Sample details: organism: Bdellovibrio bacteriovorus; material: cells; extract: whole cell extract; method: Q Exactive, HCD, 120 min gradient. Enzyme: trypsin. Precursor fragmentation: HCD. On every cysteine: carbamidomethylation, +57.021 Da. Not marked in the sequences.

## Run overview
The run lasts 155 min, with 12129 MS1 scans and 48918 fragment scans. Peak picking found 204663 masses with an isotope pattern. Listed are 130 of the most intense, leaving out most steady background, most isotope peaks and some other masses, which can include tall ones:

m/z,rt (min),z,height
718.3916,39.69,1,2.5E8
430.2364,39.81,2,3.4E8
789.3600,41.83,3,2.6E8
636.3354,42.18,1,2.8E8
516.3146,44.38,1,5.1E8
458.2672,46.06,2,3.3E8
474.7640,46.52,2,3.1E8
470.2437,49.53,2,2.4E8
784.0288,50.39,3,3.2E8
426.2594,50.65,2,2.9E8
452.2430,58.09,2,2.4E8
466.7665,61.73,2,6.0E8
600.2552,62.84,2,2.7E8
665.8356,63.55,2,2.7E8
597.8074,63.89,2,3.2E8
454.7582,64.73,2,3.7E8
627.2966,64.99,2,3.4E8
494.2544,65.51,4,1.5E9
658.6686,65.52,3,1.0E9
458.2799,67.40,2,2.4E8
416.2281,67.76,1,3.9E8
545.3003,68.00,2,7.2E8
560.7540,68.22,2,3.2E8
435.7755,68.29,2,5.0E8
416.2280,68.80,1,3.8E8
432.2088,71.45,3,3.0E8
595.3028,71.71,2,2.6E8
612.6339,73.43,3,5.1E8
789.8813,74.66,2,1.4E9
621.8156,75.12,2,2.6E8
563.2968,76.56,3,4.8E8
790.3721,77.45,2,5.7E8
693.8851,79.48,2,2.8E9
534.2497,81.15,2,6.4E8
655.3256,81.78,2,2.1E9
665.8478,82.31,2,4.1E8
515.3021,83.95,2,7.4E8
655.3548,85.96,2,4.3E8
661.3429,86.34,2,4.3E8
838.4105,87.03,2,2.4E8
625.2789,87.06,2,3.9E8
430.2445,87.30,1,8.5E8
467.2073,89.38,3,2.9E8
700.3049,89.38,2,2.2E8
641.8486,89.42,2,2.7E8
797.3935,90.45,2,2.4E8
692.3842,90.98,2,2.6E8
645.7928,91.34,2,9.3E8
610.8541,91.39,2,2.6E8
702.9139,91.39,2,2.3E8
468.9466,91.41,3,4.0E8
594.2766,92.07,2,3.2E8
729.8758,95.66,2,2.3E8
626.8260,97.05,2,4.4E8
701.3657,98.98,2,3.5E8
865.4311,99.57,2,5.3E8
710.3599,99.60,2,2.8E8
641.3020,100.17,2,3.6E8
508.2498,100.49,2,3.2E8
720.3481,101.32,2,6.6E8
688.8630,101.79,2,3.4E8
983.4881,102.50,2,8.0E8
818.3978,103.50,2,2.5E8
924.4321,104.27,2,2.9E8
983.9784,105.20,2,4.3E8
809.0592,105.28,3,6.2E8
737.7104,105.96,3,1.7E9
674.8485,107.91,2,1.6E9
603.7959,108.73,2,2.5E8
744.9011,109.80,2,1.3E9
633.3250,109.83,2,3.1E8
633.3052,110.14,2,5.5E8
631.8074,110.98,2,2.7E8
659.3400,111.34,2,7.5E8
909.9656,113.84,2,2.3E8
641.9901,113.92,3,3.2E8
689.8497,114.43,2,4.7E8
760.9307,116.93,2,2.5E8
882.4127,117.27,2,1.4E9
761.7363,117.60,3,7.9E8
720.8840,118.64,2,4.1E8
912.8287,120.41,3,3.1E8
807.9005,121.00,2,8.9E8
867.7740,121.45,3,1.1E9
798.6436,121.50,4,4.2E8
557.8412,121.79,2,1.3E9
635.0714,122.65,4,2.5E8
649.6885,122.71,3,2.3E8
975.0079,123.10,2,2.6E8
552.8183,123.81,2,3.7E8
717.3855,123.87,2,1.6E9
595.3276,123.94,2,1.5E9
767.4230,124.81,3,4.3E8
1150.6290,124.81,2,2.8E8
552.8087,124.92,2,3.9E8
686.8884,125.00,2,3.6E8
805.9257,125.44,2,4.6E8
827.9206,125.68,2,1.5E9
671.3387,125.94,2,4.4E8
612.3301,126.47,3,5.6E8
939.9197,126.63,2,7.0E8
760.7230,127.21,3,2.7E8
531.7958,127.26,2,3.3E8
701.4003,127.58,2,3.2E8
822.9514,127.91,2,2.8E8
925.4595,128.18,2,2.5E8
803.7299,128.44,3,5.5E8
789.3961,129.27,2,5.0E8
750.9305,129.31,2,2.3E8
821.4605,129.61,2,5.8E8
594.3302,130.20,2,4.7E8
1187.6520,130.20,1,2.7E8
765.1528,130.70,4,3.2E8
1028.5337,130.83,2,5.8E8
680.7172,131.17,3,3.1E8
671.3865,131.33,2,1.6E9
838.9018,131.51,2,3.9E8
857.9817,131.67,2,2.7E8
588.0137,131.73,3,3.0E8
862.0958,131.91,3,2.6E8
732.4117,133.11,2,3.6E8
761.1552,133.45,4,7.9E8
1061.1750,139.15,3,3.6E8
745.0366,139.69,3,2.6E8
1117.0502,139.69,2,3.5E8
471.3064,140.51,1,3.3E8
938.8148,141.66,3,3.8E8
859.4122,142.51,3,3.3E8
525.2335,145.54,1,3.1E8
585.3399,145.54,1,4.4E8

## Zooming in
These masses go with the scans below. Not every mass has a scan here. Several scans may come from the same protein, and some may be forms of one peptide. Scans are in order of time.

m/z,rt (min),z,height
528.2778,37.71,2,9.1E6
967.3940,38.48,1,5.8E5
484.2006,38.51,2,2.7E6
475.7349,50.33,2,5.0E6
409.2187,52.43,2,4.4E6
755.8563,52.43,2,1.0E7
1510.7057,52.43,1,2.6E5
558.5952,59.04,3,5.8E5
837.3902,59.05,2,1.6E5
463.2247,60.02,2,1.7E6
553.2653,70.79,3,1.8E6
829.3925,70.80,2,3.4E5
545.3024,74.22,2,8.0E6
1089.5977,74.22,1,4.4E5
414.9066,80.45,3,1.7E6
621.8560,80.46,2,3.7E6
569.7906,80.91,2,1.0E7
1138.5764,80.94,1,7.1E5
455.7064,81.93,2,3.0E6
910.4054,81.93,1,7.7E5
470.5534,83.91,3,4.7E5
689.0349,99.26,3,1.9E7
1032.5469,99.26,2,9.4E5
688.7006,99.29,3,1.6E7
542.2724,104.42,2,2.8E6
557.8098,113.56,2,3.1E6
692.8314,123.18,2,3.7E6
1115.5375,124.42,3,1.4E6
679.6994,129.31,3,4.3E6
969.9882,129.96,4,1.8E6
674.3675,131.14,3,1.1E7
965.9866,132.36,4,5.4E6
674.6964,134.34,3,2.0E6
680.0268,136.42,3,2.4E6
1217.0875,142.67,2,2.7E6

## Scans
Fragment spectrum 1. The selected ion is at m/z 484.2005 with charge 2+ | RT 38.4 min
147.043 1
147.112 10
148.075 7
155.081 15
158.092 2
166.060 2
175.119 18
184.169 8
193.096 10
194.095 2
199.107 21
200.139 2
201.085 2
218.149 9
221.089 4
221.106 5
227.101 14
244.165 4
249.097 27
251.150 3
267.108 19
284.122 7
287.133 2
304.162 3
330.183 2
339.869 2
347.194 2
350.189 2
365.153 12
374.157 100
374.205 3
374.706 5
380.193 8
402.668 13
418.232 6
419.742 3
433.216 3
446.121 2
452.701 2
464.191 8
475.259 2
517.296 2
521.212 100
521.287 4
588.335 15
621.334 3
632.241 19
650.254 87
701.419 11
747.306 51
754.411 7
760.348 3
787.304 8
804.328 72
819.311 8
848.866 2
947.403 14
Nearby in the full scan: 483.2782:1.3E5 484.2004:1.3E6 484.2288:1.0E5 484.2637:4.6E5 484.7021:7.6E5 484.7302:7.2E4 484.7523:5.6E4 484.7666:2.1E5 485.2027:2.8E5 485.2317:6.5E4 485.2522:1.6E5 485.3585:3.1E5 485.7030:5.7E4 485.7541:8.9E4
Best hit: YGPEGCER
ID confidence: 99%
From: Xaa-Pro aminopeptidase (pepP, Q6MR92)
Ion assignments:
mz,ion
155.081,internal GP
158.092,y1-NH3
175.119,y1
193.096,a2
199.107,internal PE-CO
221.089,b2
227.101,internal PE
284.122,internal GPE
287.133,y2-NH3
304.162,y2
365.153,y6-H2O²⁺
374.157,y6²⁺
402.668,y7²⁺
464.191,y3
521.212,y4
632.241,y5-H2O
650.254,y5
747.306,y6
787.304,y7-NH3
804.328,y7

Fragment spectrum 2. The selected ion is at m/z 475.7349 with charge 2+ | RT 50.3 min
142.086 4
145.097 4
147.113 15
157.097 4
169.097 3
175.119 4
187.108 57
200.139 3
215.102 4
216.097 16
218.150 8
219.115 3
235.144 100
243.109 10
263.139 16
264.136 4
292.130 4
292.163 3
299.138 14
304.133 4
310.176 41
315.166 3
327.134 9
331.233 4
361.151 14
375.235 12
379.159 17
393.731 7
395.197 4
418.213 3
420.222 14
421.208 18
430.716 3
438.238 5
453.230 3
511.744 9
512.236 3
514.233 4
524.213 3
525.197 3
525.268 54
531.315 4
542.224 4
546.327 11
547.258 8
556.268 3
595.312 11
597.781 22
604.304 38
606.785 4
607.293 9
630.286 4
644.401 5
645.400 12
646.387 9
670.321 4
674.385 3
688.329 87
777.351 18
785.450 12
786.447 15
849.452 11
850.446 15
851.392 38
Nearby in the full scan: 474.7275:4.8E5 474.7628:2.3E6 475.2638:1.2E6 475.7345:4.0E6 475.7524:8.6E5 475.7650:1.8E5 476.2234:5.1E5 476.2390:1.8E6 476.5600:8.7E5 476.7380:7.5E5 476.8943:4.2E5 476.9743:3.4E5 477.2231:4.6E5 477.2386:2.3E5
Best hit: VYYSQYK
ID confidence: 99%
From: Xaa-Pro aminopeptidase (pepP, Q6MR92)
Ion assignments:
mz,ion
147.113,y1
216.097,internal SQ
235.144,a2
263.139,b2
264.136,internal QY-CO
292.130,internal QY
292.163,y2-H2O
299.138,internal YY-CO
310.176,y2
327.134,internal YY
361.151,internal YSQ-H2O
379.159,internal YSQ
420.222,y3-H2O
421.208,y3-NH3
438.238,y3
525.268,y4
542.224,internal YYSQ
670.321,y5-H2O
688.329,y5
851.392,y6
Looks chimeric with: VGM[Oxidation]VNTLAK [z=2] - b2 157.097, y2 218.150, b3 304.133, y3 331.233, y5 546.327, y8 849.452

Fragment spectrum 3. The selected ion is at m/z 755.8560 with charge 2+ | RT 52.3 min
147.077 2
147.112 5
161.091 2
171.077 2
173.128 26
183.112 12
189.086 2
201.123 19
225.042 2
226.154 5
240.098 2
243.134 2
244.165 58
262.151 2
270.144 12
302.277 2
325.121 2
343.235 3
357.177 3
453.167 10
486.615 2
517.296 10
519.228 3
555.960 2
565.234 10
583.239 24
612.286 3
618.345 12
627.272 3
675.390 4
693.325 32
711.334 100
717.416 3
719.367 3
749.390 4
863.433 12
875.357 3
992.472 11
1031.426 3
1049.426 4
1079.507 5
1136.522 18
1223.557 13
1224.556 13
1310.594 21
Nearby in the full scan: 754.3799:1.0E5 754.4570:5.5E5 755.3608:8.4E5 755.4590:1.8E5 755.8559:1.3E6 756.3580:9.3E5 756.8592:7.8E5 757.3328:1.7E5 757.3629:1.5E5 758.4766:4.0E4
Best hit: VTSSGSENMTSSVPK
ID confidence: 99%
From: Xaa-Pro aminopeptidase (pepP, Q6MR92)
Ion assignments:
mz,ion
147.112,y1
161.091,internal TS-CO
171.077,internal TS-H2O
173.128,a2
183.112,b2-H2O
189.086,internal TS
201.123,b2
226.154,y2-H2O
244.165,y2
270.144,b3-H2O
343.235,y3
357.177,b4-H2O
517.296,y5
612.286,y12²⁺
618.345,y6
749.390,y7
863.433,y8
875.357,b9-H2O
992.472,y9
1079.507,y10
1136.522,y11
1223.557,y12
1224.556,y12 iso1
1310.594,y13

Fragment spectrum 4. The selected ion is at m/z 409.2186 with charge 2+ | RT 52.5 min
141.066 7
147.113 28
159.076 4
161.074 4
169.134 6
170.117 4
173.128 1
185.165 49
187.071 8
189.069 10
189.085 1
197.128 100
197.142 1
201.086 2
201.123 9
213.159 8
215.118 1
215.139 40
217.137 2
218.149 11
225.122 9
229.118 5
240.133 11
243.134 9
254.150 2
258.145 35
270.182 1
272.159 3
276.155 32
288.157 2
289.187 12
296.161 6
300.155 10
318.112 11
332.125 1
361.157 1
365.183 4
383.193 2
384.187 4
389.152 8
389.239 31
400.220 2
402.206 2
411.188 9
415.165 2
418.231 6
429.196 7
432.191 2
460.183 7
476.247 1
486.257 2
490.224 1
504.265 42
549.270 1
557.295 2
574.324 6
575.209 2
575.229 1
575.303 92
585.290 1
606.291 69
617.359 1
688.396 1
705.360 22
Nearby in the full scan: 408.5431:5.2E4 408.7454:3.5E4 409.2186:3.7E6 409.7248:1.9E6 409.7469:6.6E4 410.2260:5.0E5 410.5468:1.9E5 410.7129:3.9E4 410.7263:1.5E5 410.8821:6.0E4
Best hit: EIADIEK
ID confidence: 70%
Alternative assignments: EIADLEK, 25%
From: Xaa-Pro aminopeptidase (pepP, Q6MR92)
Ion assignments, assuming the first:
mz,ion
147.113,y1
159.076,internal AD-CO
187.071,internal AD
201.123,internal DI-CO
215.139,a2
225.122,b2-H2O
229.118,internal DI
243.134,b2
258.145,y2-H2O
276.155,y2
288.157,y5²⁺
296.161,b3-H2O
300.155,internal IAD
389.239,y3
411.188,b4-H2O
429.196,b4
486.257,y4-H2O
504.265,y4
557.295,y5-H2O
575.303,y5
Looks chimeric with: LVGMEAAK [z=2] - b2 213.159, y2 218.149, b3 270.182, y3 289.187, y4 418.231, y5 549.270, y6 606.291, y7 705.360

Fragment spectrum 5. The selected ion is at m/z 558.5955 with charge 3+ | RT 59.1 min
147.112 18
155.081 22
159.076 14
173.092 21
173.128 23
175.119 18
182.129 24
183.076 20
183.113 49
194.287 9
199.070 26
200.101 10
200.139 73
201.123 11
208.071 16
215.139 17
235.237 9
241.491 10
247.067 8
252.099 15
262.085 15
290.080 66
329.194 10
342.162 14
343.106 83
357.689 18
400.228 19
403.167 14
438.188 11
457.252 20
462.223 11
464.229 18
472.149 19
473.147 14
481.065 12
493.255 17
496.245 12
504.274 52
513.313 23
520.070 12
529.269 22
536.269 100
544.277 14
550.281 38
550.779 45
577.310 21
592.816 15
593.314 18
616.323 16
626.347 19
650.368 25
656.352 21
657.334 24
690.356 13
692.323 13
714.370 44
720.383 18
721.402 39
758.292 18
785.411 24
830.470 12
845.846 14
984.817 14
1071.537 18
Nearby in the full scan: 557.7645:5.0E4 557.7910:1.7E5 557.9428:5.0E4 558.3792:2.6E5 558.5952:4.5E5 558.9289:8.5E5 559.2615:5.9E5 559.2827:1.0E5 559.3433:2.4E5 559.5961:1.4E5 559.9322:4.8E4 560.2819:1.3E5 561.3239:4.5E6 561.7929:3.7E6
Best hit: EACEISAQAHLAAM[Oxidation]R
ID confidence: 99%
From: Xaa-Pro aminopeptidase (pepP, Q6MR92)
Ion assignments:
mz,ion
173.092,a2
175.119,y1
183.076,b2-H2O
329.194,y3-CH4SO
343.106,b3-H2O
357.689,y6²⁺
400.228,y4-CH4SO
403.167,internal CEI
464.229,y4
472.149,b4-H2O
504.274,y10-CH4SO²⁺
513.313,y5-CH4SO
536.269,y10²⁺
577.310,y5
592.816,y11²⁺
593.314,y11²⁺ iso1
657.334,y12²⁺
714.370,y6
785.411,y7
1071.537,y10

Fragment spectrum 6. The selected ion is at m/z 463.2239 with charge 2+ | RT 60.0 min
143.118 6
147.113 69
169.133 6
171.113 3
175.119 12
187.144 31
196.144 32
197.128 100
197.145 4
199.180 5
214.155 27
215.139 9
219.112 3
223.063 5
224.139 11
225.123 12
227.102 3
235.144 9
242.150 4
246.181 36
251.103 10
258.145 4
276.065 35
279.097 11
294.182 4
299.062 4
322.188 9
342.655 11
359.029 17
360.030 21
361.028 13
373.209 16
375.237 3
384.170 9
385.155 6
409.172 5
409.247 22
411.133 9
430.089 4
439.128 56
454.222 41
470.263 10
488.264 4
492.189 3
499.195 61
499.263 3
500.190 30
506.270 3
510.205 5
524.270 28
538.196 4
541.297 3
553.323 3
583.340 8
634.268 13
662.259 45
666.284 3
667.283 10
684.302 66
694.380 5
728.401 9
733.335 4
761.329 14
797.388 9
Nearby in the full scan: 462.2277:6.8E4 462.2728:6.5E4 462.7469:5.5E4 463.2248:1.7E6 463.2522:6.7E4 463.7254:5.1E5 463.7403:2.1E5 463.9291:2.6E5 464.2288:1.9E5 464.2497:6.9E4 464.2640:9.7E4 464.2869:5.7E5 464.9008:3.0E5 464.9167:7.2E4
Best hit: QICDYVK
ID confidence: 99%
From: Xaa-Pro aminopeptidase (pepP, Q6MR92)
Ion assignments:
mz,ion
147.113,y1
214.155,a2
224.139,b2-H2O
225.123,b2-NH3
242.150,b2
246.181,y2
251.103,internal DY-CO
276.065,internal CD
279.097,internal DY
342.655,y5²⁺
384.170,b3-H2O
385.155,b3-NH3
409.247,y3
439.128,internal CDY
454.222,p-H2O²⁺
499.195,b4-H2O
524.270,y4
538.196,internal CDYV
662.259,b5-H2O
666.284,y5-H2O
667.283,y5-NH3
684.302,y5
761.329,b6-H2O
797.388,y6

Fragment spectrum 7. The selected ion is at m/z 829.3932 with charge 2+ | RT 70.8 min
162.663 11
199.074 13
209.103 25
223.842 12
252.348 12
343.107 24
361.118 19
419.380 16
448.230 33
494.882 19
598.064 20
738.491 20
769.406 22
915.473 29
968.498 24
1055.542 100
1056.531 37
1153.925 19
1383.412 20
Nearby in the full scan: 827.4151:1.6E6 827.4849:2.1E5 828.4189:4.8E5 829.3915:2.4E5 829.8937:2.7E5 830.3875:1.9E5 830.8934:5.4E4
Compared with scan 5, the neutral mass is about 15.99 Da lighter. Moved by the same mass: that scan's y4 to 448.230, y7 to 769.406, y10 to 1055.542.
Best hit: EACEISAQAHLAAMR
ID confidence: 90%
From: Xaa-Pro aminopeptidase (pepP, Q6MR92)
Ion assignments:
mz,ion
209.103,internal AH
343.107,b3-H2O
361.118,b3
448.230,y4
769.406,y7
968.498,y9
1055.542,y10

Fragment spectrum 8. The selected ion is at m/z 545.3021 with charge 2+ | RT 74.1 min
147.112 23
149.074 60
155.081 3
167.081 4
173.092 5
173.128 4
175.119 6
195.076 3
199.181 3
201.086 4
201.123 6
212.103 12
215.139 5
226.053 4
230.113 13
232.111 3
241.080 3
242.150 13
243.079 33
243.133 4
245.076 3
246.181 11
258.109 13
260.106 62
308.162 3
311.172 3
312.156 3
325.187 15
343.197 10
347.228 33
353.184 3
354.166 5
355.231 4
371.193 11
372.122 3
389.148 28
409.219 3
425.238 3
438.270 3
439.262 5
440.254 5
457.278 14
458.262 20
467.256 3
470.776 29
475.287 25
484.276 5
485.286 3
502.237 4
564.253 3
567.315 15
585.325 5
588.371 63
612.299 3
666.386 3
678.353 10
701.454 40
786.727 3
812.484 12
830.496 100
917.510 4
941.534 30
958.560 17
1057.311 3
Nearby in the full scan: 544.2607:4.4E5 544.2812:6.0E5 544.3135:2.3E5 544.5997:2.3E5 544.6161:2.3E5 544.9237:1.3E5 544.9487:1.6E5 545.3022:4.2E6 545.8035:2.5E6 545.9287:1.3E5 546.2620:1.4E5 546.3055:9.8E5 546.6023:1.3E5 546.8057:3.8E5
Best hit: MQEILQTVK
ID confidence: 99%
From: Xaa-Pro aminopeptidase (pepP, Q6MR92)
Ion assignments:
mz,ion
147.112,y1
173.128,internal TV-CO
201.123,internal TV
212.103,internal QT-H2O
215.139,internal EI-CO
230.113,internal QT
232.111,a2
242.150,internal LQ
243.079,b2-NH3
243.133,internal EI
246.181,y2
258.109,internal QE
260.106,b2
325.187,internal LQT-H2O
343.197,internal LQT
347.228,y3
353.184,internal QEI-H2O
355.231,internal ILQ
371.193,internal QEI
372.122,b3-NH3
389.148,b3
457.278,y4-H2O
458.262,y4-NH3
470.776,y8-H2O²⁺
475.287,y4
484.276,internal QEIL
502.237,b4
588.371,y5
701.454,y6
812.484,y7-H2O
830.496,y7
941.534,y8-NH3
958.560,y8

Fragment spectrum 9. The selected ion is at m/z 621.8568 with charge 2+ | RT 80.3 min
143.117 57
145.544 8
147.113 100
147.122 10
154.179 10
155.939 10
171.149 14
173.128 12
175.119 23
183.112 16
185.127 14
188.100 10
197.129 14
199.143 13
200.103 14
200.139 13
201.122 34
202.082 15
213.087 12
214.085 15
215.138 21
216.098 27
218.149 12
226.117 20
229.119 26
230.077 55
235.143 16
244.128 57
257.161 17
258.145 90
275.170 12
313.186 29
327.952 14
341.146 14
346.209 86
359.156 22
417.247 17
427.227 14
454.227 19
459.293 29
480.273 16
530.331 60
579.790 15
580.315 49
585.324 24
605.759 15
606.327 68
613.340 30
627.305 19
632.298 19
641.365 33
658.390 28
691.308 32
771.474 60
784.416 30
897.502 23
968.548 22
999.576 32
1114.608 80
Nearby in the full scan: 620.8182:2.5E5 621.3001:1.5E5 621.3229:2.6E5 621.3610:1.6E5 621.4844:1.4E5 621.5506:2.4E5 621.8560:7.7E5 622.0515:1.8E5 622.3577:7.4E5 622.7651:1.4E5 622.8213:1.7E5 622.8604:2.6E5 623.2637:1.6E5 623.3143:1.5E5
Best hit: KDDLIQALAQK
ID confidence: 99%
From: Xaa-Pro aminopeptidase (pepP, Q6MR92)
Ion assignments:
mz,ion
147.113,y1
185.127,internal AL
200.103,internal QA
201.122,internal DL-CO
226.117,b2-H2O
229.119,internal DL
244.128,b2
257.161,y2-H2O
258.145,y2-NH3
275.170,y2
313.186,internal IQA
341.146,b3-H2O
346.209,y3
359.156,b3
454.227,b4-H2O
459.293,y4
530.331,y5
585.324,b5
613.340,p-NH3²⁺
641.365,y6-NH3
658.390,y6
771.474,y7
784.416,b7
897.502,b8
968.548,b9
999.576,y9
1114.608,y10

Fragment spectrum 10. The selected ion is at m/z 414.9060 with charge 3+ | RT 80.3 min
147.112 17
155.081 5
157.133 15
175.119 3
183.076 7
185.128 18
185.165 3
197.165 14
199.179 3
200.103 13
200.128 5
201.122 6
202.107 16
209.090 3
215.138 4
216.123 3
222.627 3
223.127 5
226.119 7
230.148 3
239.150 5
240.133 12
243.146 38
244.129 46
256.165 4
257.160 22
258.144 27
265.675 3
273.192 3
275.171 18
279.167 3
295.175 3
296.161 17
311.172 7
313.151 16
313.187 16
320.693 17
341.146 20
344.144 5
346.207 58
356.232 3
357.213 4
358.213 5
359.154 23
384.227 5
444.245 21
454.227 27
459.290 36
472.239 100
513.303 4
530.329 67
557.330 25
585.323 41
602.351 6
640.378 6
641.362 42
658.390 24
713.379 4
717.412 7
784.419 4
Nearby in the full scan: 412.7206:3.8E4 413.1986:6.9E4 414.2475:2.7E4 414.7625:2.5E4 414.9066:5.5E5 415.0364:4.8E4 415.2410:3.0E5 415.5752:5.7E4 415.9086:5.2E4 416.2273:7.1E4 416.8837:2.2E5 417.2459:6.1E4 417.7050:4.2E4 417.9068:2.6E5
The same neutral mass as scan 9, at another charge and at about the same time. Recurring here: that scan's b5, b7, y1, y2, y3, y4, y5 and y6.
Best hit: KDDLIQALAQK
ID confidence: 98%
From: Xaa-Pro aminopeptidase (pepP, Q6MR92)
Ion assignments:
mz,ion
147.112,y1
157.133,internal AL-CO
185.128,internal AL
200.103,internal QA
226.119,b2-H2O
230.148,y4²⁺
244.129,b2
256.165,internal ALA
257.160,y2-H2O
258.144,y2-NH3
275.171,y2
313.187,internal IQA
341.146,b3-H2O
344.144,internal DDL
346.207,y3
359.154,b3
444.245,a4
454.227,b4-H2O
459.290,y4
472.239,b4
513.303,y5-NH3
530.329,y5
557.330,a5
585.323,b5
641.362,y6-NH3
658.390,y6
713.379,b6
784.419,b7

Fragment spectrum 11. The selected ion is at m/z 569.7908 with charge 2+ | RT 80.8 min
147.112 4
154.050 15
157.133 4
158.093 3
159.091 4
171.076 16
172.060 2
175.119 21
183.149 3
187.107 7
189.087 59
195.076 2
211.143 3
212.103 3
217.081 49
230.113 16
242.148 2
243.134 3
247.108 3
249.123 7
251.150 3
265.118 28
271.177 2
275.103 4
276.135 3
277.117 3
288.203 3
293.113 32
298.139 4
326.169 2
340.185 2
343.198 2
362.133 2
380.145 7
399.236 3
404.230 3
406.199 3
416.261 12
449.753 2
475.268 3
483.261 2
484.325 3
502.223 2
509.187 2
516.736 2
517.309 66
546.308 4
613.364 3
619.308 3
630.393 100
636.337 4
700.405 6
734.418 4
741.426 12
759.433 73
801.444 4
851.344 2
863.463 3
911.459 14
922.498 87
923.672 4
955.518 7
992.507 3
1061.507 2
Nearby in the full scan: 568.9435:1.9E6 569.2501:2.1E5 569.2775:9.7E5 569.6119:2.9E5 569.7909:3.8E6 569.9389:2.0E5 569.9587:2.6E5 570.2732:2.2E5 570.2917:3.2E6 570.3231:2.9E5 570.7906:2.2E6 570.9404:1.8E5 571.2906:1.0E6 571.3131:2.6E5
Best hit: SEYELTQLR
ID confidence: 99%
From: Xaa-Pro aminopeptidase (pepP, Q6MR92)
Ion assignments:
mz,ion
158.093,y1-NH3
175.119,y1
189.087,a2
212.103,internal TQ-H2O
217.081,b2
230.113,internal TQ
242.148,internal QL
243.134,internal EL
265.118,internal EY-CO
271.177,y2-NH3
275.103,internal EY-H2O
288.203,y2
293.113,internal EY
343.198,internal LTQ
362.133,b3-H2O
380.145,b3
399.236,y3-NH3
406.199,internal YEL
416.261,y3
509.187,b4
517.309,y4
613.364,y5-NH3
630.393,y5
741.426,y6-H2O
759.433,y6
922.498,y7

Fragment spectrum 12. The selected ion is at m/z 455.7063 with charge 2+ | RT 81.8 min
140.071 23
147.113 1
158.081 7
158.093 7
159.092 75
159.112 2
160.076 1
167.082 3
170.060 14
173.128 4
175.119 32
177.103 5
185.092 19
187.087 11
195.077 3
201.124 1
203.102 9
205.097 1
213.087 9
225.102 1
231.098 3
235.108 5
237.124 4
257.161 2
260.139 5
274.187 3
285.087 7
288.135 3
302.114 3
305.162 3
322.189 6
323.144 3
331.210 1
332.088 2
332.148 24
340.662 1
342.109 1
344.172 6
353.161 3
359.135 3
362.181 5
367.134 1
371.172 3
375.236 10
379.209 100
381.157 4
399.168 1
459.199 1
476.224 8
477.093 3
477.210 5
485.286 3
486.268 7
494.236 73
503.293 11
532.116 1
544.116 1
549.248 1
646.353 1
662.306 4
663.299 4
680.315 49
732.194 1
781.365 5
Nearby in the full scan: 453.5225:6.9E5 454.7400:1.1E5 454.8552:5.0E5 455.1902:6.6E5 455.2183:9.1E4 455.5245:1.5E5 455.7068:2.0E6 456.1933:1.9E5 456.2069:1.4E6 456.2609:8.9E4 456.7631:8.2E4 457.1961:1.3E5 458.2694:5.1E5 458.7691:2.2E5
Best hit: ETWDGFR
ID confidence: 99%
From: Xaa-Pro aminopeptidase (pepP, Q6MR92)
Ion assignments:
mz,ion
158.093,y1-NH3
159.092,imm W
175.119,y1
177.103,internal GF-CO
203.102,a2
205.097,internal GF
213.087,b2-H2O
231.098,b2
260.139,internal TW-CO
288.135,internal TW
302.114,internal WD
305.162,y2-NH3
322.189,y2
332.148,y5-NH3²⁺
340.662,y5²⁺
359.135,internal WDG
362.181,y3-NH3
379.209,y3
399.168,b3-H2O
476.224,y4-H2O
477.210,y4-NH3
494.236,y4
662.306,y5-H2O
680.315,y5
781.365,y6

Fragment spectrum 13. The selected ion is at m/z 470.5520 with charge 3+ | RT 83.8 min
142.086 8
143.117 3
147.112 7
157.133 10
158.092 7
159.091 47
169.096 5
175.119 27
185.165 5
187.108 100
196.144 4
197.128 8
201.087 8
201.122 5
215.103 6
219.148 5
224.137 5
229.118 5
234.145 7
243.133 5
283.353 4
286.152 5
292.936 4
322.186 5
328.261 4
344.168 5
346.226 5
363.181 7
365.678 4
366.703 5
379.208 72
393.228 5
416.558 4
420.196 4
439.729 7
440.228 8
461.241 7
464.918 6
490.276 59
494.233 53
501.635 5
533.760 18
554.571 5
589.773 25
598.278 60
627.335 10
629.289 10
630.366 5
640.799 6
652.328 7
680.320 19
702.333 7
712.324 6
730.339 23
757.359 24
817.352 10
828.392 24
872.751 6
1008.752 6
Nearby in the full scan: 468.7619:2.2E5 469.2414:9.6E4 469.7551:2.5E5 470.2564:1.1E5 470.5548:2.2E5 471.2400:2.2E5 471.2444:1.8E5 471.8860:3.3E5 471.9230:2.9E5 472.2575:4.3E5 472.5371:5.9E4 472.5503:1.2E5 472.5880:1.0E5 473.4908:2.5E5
Compared with scan 12, the neutral mass is about 499.24 Da heavier. Shared peaks include that scan's y1, y2, y3, y4 and y5. Moved by the same mass: that scan's b2 to 730.339 (b6 here).
Best hit: DVERETWDGFR
ID confidence: 99%
From: Xaa-Pro aminopeptidase (pepP, Q6MR92)
Ion assignments:
mz,ion
158.092,y1-NH3
159.091,imm W
175.119,y1
187.108,a2
201.122,internal VE-CO
215.103,b2
229.118,internal VE
286.152,internal ER
322.186,y2
365.678,b6²⁺
379.208,y3
494.233,y4
533.760,y8²⁺
589.773,y9-NH3²⁺
598.278,y9²⁺
629.289,b5
680.320,y5
712.324,b6-H2O
730.339,b6

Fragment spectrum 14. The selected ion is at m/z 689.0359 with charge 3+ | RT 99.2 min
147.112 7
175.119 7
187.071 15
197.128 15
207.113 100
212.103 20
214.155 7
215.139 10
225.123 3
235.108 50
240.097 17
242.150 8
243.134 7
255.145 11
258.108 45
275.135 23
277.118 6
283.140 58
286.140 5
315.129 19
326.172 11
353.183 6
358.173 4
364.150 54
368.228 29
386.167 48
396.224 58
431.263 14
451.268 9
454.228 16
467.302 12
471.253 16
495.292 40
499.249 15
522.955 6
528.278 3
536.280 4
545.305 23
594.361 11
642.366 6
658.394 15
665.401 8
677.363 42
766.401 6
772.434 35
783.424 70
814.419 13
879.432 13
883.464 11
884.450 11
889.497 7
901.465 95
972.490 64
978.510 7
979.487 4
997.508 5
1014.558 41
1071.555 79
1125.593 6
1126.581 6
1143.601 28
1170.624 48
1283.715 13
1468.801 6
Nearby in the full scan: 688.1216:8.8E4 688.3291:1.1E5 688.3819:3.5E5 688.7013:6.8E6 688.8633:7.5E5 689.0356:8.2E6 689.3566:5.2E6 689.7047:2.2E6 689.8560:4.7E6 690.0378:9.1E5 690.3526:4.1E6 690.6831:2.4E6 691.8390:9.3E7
Best hit: AGEQIPGGALVVASHPEYIR at M+1
ID confidence: 99%
From: Xaa-Pro aminopeptidase (pepP, Q6MR92)
Ion assignments:
mz,ion
175.119,y1
212.103,internal PGG
240.097,b3-H2O
242.150,internal GAL
258.108,b3
283.140,internal PGGA
315.129,internal GEQ
358.173,a4
386.167,b4
396.224,internal QIPG
451.268,y3
471.253,a5
495.292,internal PGGALV
499.249,b5
536.280,y9²⁺
642.366,y11²⁺
677.363,y5
783.424,y15²⁺
814.419,y6
901.465,y7
972.490,y8
1071.555,y9
1170.624,y10
1283.715,y11
1468.801,y14

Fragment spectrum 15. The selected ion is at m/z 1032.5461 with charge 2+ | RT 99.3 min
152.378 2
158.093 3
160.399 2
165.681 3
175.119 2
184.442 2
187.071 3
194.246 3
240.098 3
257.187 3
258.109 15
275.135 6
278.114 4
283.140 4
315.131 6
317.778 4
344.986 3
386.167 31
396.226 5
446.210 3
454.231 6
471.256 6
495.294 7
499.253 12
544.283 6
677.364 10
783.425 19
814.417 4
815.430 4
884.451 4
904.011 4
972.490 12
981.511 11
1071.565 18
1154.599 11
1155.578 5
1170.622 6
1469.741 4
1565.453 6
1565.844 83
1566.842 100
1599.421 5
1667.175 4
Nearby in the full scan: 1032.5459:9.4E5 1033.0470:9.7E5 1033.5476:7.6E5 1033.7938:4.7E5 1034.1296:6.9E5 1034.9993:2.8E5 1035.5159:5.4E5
Best hit: AGEQIPGGALVVASHPEYIR
ID confidence: 90%
From: Xaa-Pro aminopeptidase (pepP, Q6MR92)
Ion assignments:
mz,ion
158.093,y1-NH3
175.119,y1
187.071,internal GE
240.098,b3-H2O
258.109,b3
283.140,internal PGGA
315.131,internal GEQ
386.167,b4
396.226,internal QIPG
471.256,a5
495.294,internal PGGALV
499.253,b5
677.364,y5
783.425,y15²⁺
814.417,y6
904.011,y17²⁺
972.490,y8
1071.565,y9
1170.622,y10
1565.844,y15
1566.842,y15 iso1

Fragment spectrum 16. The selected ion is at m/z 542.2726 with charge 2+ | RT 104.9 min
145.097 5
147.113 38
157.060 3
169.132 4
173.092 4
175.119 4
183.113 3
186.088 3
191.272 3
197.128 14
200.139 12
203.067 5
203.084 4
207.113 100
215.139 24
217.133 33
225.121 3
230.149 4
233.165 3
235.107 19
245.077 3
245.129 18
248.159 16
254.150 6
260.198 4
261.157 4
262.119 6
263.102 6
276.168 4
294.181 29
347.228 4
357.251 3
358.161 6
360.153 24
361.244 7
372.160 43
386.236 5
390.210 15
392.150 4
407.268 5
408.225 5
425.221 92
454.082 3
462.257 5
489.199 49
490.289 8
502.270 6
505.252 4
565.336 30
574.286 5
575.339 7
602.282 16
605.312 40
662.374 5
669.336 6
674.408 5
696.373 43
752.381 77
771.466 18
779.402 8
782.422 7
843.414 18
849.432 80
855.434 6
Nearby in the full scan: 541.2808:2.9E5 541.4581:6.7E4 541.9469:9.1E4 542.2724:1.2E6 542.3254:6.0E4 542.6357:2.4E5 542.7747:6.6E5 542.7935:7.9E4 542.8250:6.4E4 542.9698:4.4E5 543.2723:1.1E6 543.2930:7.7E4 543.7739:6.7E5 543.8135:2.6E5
Best hit: AYPFDELTK
ID confidence: 99%
From: Xaa-Pro aminopeptidase (pepP, Q6MR92)
Ion assignments:
mz,ion
147.113,y1
197.128,internal LT-H2O
207.113,a2
215.139,internal LT
217.133,internal PF-CO
230.149,y2-H2O
235.107,b2
245.077,internal DE
245.129,internal PF
248.159,y2
263.102,internal FD
358.161,internal DEL
360.153,internal PFD
361.244,y3
425.221,y7²⁺
489.199,internal PFDE
490.289,y4
602.282,internal PFDEL
605.312,y5
752.381,y6
849.432,y7

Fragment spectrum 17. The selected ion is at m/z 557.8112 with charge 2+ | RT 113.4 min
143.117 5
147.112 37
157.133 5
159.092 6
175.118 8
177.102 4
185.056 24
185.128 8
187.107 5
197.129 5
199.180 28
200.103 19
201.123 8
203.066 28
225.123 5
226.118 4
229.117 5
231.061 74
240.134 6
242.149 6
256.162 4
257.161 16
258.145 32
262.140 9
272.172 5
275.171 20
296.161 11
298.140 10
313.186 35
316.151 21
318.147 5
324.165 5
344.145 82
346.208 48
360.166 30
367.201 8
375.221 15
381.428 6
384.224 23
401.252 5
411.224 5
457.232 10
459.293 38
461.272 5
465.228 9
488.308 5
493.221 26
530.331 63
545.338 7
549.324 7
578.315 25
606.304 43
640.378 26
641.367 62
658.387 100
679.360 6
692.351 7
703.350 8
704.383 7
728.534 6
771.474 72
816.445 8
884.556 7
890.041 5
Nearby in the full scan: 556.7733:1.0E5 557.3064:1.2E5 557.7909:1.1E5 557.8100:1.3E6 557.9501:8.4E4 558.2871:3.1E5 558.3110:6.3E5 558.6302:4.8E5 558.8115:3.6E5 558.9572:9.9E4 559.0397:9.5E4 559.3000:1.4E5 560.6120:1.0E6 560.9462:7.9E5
Relative to scan 10, this peptide measures about 128.09 Da lighter. Recurring here: that scan's y1, y2, y3, y4, y5 and y6. Moved by the same mass: that scan's b3 to 231.061 (b2 here), b4 to 344.145 (b3 here), b5 to 457.232 (b4 here).
Best hit: DDLIQALAQK
ID confidence: 99%
From: Xaa-Pro aminopeptidase (pepP, Q6MR92)
Ion assignments:
mz,ion
147.112,y1
157.133,internal AL-CO
185.128,internal AL
200.103,internal QA
201.123,internal DL-CO
203.066,a2
229.117,internal DL
231.061,b2
242.149,internal IQ
257.161,y2-H2O
258.145,y2-NH3
275.171,y2
313.186,internal IQA
316.151,a3
344.145,b3
346.208,y3
384.224,internal QALA
457.232,b4
459.293,y4
530.331,y5
641.367,y6-NH3
658.387,y6
771.474,y7
884.556,y8

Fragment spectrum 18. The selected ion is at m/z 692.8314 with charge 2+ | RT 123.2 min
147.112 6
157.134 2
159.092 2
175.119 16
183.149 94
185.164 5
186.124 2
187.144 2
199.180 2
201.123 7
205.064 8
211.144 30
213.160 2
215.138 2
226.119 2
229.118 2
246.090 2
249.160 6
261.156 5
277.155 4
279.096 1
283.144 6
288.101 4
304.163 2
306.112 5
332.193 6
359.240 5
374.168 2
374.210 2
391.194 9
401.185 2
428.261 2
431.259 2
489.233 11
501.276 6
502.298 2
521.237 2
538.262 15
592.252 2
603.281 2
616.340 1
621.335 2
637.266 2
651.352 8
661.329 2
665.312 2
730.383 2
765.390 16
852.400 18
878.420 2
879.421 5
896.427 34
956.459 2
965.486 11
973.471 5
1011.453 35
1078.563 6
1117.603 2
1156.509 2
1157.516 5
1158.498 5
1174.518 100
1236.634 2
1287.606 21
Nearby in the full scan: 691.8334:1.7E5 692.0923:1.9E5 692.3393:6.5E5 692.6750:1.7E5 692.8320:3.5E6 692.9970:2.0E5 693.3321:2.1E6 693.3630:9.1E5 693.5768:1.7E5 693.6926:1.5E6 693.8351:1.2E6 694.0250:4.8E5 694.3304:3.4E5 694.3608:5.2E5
Best hit: PIYDMNIFSER
ID confidence: 99%
From: Xaa-Pro aminopeptidase (pepP, Q6MR92)
Ion assignments:
mz,ion
175.119,y1
183.149,a2
211.144,b2
246.090,internal MN
249.160,internal IY-CO
277.155,internal IY
279.096,internal YD
304.163,y2
374.168,y3-NH3
374.210,b3
391.194,y3
489.233,b4
521.237,y4-NH3
538.262,y4
651.352,y5
765.390,y6
878.420,y7-H2O
896.427,y7
1011.453,y8
1156.509,y9-H2O
1174.518,y9
1287.606,y10

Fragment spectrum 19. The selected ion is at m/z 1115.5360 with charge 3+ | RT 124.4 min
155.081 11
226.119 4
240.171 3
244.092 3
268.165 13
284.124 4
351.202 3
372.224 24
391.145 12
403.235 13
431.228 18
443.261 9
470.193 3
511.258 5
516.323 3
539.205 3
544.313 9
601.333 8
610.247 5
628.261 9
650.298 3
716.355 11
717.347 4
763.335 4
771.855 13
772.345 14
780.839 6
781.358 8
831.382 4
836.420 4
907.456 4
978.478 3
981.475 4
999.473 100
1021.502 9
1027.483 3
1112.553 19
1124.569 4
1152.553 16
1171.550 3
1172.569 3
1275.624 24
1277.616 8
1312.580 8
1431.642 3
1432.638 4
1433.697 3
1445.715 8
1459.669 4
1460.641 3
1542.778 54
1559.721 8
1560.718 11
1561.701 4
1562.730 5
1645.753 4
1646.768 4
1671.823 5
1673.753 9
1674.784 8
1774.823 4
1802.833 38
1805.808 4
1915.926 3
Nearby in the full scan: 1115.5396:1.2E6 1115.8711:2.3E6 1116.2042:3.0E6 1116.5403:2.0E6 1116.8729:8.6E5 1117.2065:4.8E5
Best hit: NEPRPIEANMCFTIEPGLYIPADDASAPQK
ID confidence: 99%
From: Xaa-Pro aminopeptidase (pepP, Q6MR92)
Ion assignments:
mz,ion
155.081,internal PG
226.119,internal PQ
244.092,b2
268.165,internal PGL
284.124,internal EPG
372.224,y3
431.228,internal PGLY
443.261,y4
511.258,b9²⁺
544.313,internal PGLYI
601.333,y6
716.355,y7
771.855,b13-H2O²⁺
772.345,b13-NH3²⁺
780.839,b13²⁺
831.382,y8
836.420,b7
907.456,b8
981.475,y10-H2O
999.473,y10
1021.502,b9
1112.553,y11
1152.553,b10
1275.624,y12
1312.580,b11
1431.642,a12
1432.638,a12 iso1
1445.715,y14
1459.669,b12
1542.778,y15
1560.718,b13
1671.823,y16
1673.753,b14
1774.823,a15
1802.833,b15

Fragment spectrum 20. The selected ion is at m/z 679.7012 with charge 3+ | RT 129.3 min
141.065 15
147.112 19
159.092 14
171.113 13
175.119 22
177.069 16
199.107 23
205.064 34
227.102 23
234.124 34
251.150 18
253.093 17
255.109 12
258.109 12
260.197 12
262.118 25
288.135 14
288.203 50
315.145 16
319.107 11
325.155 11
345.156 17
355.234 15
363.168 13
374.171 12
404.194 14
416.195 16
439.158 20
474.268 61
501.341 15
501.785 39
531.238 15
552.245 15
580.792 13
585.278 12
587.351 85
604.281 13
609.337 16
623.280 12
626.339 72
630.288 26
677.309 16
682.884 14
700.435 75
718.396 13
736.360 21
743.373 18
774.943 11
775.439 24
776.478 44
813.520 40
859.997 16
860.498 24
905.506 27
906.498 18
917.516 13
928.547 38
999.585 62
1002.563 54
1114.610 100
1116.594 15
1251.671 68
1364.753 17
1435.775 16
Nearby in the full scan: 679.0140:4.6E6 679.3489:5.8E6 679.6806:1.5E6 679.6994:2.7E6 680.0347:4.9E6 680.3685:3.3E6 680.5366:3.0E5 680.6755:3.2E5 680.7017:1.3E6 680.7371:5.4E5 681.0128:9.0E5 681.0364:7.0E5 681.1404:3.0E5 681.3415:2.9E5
Best hit: M[Oxidation]GNGLLAIHDADILLGELR
ID confidence: 99%
From: Xaa-Pro aminopeptidase (pepP, Q6MR92)
Ion assignments:
mz,ion
141.065,b2-CH4SO
171.113,internal GL
175.119,y1
177.069,a2
205.064,b2
251.150,internal IH
253.093,internal HD
255.109,b3-CH4SO
288.203,y2
319.107,b3
355.234,internal GLLA
439.158,internal HDAD
474.268,y4
587.351,y5
609.337,b7-CH4SO
626.339,y11²⁺
682.884,y12²⁺
700.435,y6
718.396,y13²⁺
774.943,y14²⁺
813.520,y7
859.997,y16²⁺
860.498,y16²⁺ iso1
928.547,y8
999.585,y9
1114.610,y10
1251.671,y11
1364.753,y12
Looks chimeric with: NFTWQVAADPEFQQIIK [z=3] - y1 147.112, y2 260.197, b2 262.118, b3 363.168, y4 501.341, b5 677.309, y7 905.506, y8 1002.563

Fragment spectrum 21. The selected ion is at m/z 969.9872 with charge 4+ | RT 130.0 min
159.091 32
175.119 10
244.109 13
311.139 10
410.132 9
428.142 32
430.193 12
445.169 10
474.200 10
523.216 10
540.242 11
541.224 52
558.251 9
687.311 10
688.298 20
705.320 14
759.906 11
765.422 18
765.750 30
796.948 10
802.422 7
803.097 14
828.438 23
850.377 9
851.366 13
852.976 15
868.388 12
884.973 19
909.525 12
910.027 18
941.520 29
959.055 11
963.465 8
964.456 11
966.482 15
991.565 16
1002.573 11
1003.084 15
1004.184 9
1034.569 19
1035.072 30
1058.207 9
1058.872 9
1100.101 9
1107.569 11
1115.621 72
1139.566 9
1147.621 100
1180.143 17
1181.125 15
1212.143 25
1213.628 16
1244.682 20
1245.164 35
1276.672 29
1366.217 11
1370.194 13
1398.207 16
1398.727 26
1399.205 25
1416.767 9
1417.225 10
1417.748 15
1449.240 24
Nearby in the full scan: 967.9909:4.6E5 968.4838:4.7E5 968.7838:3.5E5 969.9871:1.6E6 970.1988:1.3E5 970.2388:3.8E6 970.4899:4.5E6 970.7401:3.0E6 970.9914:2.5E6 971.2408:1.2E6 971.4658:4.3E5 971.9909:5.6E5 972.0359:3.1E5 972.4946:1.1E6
Best hit: QDSNLFYLTGWEEPESVLIHRPGLTPETVM[Oxidation]FVR
ID confidence: 90%
From: Xaa-Pro aminopeptidase (pepP, Q6MR92)
Ion assignments:
mz,ion
159.091,imm W
175.119,y1
244.109,internal GW
311.139,internal FY
428.142,b4-NH3
430.193,internal DSNL
445.169,b4
474.200,internal TGWE
540.242,b5-H2O
541.224,b5-NH3
558.251,b5
687.311,b6-H2O
688.298,b6-NH3
705.320,b6
759.906,y13²⁺
765.422,y20³⁺
765.750,y20³⁺ iso1
828.438,y14²⁺
850.377,b7-H2O
851.366,b7-NH3
852.976,y15-CH4SO²⁺
868.388,b7
884.973,y15²⁺
909.525,y16-CH4SO²⁺
910.027,y16-CH4SO²⁺ iso1
941.520,y16²⁺
963.465,b8-H2O
1002.573,y18-CH4SO²⁺
1003.084,y18-CH4SO²⁺ iso1
1034.569,y18²⁺
1035.072,y18²⁺ iso1
1058.207,y27³⁺
1115.621,y20-CH4SO²⁺
1147.621,y20²⁺
1180.143,y21-CH4SO²⁺
1212.143,y21²⁺
1276.672,y22²⁺
1366.217,y24-CH4SO²⁺
1398.207,y24²⁺

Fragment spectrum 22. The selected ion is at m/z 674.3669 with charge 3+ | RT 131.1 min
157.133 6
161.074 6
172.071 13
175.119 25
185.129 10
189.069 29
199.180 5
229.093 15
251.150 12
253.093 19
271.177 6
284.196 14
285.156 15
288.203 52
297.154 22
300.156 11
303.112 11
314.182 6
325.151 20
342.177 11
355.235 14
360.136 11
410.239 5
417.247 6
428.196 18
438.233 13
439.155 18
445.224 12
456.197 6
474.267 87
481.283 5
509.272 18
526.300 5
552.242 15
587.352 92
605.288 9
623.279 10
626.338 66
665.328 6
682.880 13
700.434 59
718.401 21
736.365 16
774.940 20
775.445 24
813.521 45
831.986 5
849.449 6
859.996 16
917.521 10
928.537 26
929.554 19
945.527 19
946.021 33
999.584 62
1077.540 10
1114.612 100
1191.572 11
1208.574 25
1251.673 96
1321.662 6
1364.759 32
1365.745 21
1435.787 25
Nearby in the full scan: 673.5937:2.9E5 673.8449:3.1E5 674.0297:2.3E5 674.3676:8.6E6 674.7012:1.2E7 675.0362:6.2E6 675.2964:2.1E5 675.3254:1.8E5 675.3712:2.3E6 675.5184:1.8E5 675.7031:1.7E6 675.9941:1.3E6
Against scan 20, this peptide measures about 16.00 Da lighter. The peaks in common include that scan's y10, y11, y11²⁺, y12, y12²⁺, y13²⁺, y14²⁺ and y16²⁺. Shifted by that mass: that scan's b3 to 303.112.
Best hit: MGNGLLAIHDADILLGELR
ID confidence: 99%
From: Xaa-Pro aminopeptidase (pepP, Q6MR92)
Ion assignments:
mz,ion
157.133,internal LA-CO
161.074,a2
172.071,internal GN
175.119,y1
185.129,internal LA
189.069,b2
229.093,internal GNG
251.150,internal IH
253.093,internal HD
271.177,y2-NH3
284.196,internal GLL
285.156,internal NGL
288.203,y2
300.156,internal ADI
303.112,b3
342.177,internal GNGL
355.235,internal GLLA
360.136,b4
417.247,y3
439.155,internal HDAD
456.197,b5-NH3
474.267,y4
587.352,y5
626.338,y11²⁺
682.880,y12²⁺
700.434,y6
718.401,y13²⁺
774.940,y14²⁺
775.445,y14²⁺ iso1
813.521,y7
859.996,y16²⁺
928.537,y8
945.527,y18²⁺
946.021,y18²⁺ iso1
999.584,y9
1114.612,y10
1208.574,b12
1251.673,y11
1321.662,b13
1364.759,y12
1435.787,y13

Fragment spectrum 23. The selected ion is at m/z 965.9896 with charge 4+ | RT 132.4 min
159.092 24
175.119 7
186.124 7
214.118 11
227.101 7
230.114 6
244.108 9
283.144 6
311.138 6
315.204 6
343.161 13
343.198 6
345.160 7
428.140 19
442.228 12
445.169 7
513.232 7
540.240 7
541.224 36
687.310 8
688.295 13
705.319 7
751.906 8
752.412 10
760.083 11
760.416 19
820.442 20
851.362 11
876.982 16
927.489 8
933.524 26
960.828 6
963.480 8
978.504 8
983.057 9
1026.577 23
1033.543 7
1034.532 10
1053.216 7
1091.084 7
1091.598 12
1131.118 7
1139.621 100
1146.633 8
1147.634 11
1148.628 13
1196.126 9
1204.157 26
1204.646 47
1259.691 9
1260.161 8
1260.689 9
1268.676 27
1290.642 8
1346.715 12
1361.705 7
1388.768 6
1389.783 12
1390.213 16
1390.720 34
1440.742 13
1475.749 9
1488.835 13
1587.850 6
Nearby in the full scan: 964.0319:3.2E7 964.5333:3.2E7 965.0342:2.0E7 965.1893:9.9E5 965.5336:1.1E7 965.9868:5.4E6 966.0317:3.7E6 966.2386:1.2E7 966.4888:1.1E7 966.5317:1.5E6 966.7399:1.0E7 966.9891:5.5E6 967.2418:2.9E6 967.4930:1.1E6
Against scan 21, the neutral mass is about 15.99 Da lighter. Recurring here: that scan's b4, b6 and y1. Shifted by that mass, divided by the ion's charge: that scan's y13²⁺ to 751.906, y14²⁺ to 820.442, y15²⁺ to 876.982, y16²⁺ to 933.524, y18²⁺ to 1026.577.
Best hit: QDSNLFYLTGWEEPESVLIHRPGLTPETVMFVR
ID confidence: 99%
From: Xaa-Pro aminopeptidase (pepP, Q6MR92)
Ion assignments:
mz,ion
159.092,imm W
175.119,y1
227.101,internal EP
244.108,internal GW
283.144,internal FY-CO
311.138,internal FY
428.140,b4-NH3
445.169,b4
540.240,b5-H2O
541.224,b5-NH3
687.310,b6-H2O
688.295,b6-NH3
705.319,b6
751.906,y13²⁺
752.412,y6
760.083,y20³⁺
760.416,y20³⁺ iso1
820.442,y14²⁺
851.362,b7-NH3
876.982,y15²⁺
933.524,y16²⁺
960.828,y25³⁺
978.504,y8
983.057,y17²⁺
1026.577,y18²⁺
1131.118,y20-NH3²⁺
1139.621,y20²⁺
1260.161,y22-NH3²⁺
1268.676,y22²⁺
1346.715,y12
1361.705,y23²⁺
1390.213,y24²⁺
1390.720,y24²⁺ iso1
1440.742,y25²⁺
Looks chimeric with: TAGIIALTTDLDDGVIDVK [z=2] - b3 230.114, b4 343.198, y12 1290.642, y15 1587.850

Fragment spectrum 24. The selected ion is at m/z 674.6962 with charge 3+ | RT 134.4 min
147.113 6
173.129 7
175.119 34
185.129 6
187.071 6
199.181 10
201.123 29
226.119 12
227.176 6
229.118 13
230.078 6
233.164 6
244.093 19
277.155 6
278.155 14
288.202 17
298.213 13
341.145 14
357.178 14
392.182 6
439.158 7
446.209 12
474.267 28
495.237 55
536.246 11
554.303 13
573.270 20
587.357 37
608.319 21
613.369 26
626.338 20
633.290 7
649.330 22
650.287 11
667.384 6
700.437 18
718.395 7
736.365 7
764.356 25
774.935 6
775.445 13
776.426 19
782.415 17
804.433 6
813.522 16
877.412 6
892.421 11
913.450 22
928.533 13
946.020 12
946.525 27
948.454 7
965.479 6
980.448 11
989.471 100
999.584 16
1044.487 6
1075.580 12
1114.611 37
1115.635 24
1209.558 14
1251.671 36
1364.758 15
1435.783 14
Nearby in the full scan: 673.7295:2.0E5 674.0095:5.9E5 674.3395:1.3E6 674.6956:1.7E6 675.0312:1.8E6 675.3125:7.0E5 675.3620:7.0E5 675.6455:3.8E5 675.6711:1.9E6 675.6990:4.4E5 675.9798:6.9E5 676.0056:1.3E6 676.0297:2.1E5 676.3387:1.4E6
Compared with scan 22, this peptide measures about 0.99 Da heavier. Shared peaks include scan 22's y9, y10, y11, y11²⁺, y12, y13, y13²⁺ and y14²⁺. Moved by the same mass, divided by the ion's charge: that scan's b12 to 1209.558, y18²⁺ to 946.020.
Best hit: MGN[Deamidated]GLLAIHDADILLGELR
ID confidence: 95%
From: Xaa-Pro aminopeptidase (pepP, Q6MR92)
Ion assignments:
mz,ion
175.119,y1
230.078,internal GN[Deamidated]G
288.202,y2
298.213,internal LLA
439.158,internal HDAD
474.267,y4
587.357,y5
626.338,y11²⁺
700.437,y6
718.395,y13²⁺
774.935,y14²⁺
813.522,y7
946.020,y18²⁺
999.584,y9
1114.611,y10
1209.558,b12
1251.671,y11
1364.758,y12
1435.783,y13

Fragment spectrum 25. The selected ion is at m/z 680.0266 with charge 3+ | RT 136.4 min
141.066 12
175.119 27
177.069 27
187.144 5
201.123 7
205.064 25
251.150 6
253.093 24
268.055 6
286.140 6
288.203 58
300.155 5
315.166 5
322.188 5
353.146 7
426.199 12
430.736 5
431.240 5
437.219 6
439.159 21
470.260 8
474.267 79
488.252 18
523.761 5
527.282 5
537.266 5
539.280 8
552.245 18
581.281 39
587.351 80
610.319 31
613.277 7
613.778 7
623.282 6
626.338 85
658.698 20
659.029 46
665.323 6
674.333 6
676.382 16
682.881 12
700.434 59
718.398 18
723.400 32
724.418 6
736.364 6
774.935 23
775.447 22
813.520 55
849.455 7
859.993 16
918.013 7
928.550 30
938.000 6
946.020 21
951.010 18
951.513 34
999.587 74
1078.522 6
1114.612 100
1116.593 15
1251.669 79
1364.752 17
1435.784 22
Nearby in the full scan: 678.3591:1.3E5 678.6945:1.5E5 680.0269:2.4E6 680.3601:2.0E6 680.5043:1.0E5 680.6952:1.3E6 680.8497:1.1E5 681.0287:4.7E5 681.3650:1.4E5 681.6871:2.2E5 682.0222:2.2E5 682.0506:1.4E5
Against scan 20, the neutral mass is about 0.98 Da heavier. Shared peaks include scan 20's y10, y11, y11²⁺, y12, y12²⁺, y13²⁺, y14²⁺ and y16²⁺.
Best hit: M[Oxidation]GN[Deamidated]GLLAIHDADILLGELR
ID confidence: 99%
From: Xaa-Pro aminopeptidase (pepP, Q6MR92)
Ion assignments:
mz,ion
141.066,b2-CH4SO
175.119,y1
177.069,a2
205.064,b2
251.150,internal IH
253.093,internal HD
286.140,internal N[Deamidated]GL
288.203,y2
300.155,internal ADI
322.188,internal AIH
426.199,b5-CH4SO
439.159,internal HDAD
474.267,y4
539.280,b6-CH4SO
587.351,y5
610.319,b7-CH4SO
613.277,b12²⁺
613.778,b12²⁺ iso1
626.338,y11²⁺
658.698,p-CH4SO³⁺
659.029,p-CH4SO³⁺ iso1
682.881,y12²⁺
700.434,y6
718.398,y13²⁺
723.400,b8-CH4SO
774.935,y14²⁺
813.520,y7
859.993,y16²⁺
928.550,y8
946.020,y18²⁺
999.587,y9
1114.612,y10
1251.669,y11
1364.752,y12
1435.784,y13

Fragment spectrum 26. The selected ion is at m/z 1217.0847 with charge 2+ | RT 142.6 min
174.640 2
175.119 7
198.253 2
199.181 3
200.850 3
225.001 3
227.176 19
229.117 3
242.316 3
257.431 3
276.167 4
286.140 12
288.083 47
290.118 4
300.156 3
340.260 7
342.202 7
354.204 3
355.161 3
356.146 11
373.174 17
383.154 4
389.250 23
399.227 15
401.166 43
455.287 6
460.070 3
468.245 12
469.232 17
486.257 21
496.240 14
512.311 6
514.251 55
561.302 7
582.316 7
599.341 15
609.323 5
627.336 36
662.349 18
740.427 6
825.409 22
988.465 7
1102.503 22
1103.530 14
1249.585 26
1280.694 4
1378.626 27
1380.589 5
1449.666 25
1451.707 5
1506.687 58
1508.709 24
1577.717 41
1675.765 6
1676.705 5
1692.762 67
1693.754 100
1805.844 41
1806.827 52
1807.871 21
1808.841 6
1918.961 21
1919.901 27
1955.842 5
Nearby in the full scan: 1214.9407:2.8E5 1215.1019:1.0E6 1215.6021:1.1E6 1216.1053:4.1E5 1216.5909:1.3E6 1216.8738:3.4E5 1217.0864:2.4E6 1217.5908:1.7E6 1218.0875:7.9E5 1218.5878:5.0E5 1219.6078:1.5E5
Best hit: DGDLLLIDAGAEFNYYTGDITR at M+1
ID confidence: 99%
From: Xaa-Pro aminopeptidase (pepP, Q6MR92)
Ion assignments:
mz,ion
175.119,y1
199.181,internal LL-CO
227.176,internal LL
229.117,internal DL
276.167,y2
286.140,internal GDL
288.083,b3
300.156,internal IDA
340.260,internal LLL
342.202,internal DLL
373.174,a4
383.154,b4-H2O
389.250,y3
399.227,internal GDLL
401.166,b4
455.287,internal DLLL
486.257,a5
496.240,b5-H2O
514.251,b5
561.302,y5
599.341,a6
609.323,b6-H2O
627.336,b6
662.349,y6
740.427,b7
825.409,y7
988.465,y8
1102.503,y9
1249.585,y10
1378.626,y11
1449.666,y12
1506.687,y13
1577.717,y14
1692.762,y15
1693.754,y15 iso1
1805.844,y16

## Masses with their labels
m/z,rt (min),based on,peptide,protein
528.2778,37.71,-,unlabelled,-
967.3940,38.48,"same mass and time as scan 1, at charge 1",YGPEGCER,pepP
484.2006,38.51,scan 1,YGPEGCER,pepP
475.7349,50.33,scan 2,VYYSQYK,pepP
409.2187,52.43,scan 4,EIADIEK (I or L uncertain),pepP
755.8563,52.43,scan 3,VTSSGSENMTSSVPK,pepP
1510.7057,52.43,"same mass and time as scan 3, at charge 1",VTSSGSENMTSSVPK,pepP
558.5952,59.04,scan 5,EACEISAQAHLAAM[Oxidation]R,pepP
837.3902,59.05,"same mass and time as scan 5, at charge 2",EACEISAQAHLAAM[Oxidation]R,pepP
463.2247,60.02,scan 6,QICDYVK,pepP
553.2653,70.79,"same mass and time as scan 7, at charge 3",EACEISAQAHLAAMR,pepP
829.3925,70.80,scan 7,EACEISAQAHLAAMR,pepP
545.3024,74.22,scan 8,MQEILQTVK,pepP
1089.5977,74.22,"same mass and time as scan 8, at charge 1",MQEILQTVK,pepP
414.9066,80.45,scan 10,KDDLIQALAQK,pepP
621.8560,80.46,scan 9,KDDLIQALAQK,pepP
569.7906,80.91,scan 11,SEYELTQLR,pepP
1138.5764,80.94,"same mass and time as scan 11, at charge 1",SEYELTQLR,pepP
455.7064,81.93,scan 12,ETWDGFR,pepP
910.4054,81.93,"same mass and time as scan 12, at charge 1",ETWDGFR,pepP
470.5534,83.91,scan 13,DVERETWDGFR,pepP
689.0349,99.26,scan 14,AGEQIPGGALVVASHPEYIR at M+1,pepP
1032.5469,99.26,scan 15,AGEQIPGGALVVASHPEYIR,pepP
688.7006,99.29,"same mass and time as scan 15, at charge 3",AGEQIPGGALVVASHPEYIR,pepP
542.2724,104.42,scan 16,AYPFDELTK,pepP
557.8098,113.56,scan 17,DDLIQALAQK,pepP
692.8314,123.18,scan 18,PIYDMNIFSER,pepP
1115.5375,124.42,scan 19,NEPRPIEANMCFTIEPGLYIPADDASAPQK,pepP
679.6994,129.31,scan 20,M[Oxidation]GNGLLAIHDADILLGELR,pepP
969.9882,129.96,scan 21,QDSNLFYLTGWEEPESVLIHRPGLTPETVM[Oxidation]FVR,pepP
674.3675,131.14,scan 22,MGNGLLAIHDADILLGELR,pepP
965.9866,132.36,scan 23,QDSNLFYLTGWEEPESVLIHRPGLTPETVMFVR,pepP
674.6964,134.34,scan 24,MGN[Deamidated]GLLAIHDADILLGELR,pepP
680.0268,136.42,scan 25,M[Oxidation]GN[Deamidated]GLLAIHDADILLGELR,pepP
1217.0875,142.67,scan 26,DGDLLLIDAGAEFNYYTGDITR at M+1,pepP

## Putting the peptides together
- Scans 1, 2, 3, 4, 5, 6, 7, 8, 9, 10, 11, 12, 13, 14, 15, 16, 17, 18, 19, 20, 21, 22, 23, 24, 25 and 26: 19 peptides of Xaa-Pro aminopeptidase (pepP, Q6MR92). These scans cover residues 5-15, 19-38, 48-80, 83-101, 108-116, 128-134, 142-150, 156-174, 178-201, 254-275, 300-306, 336-346, 371-400 and 414-435 of its 440 residues.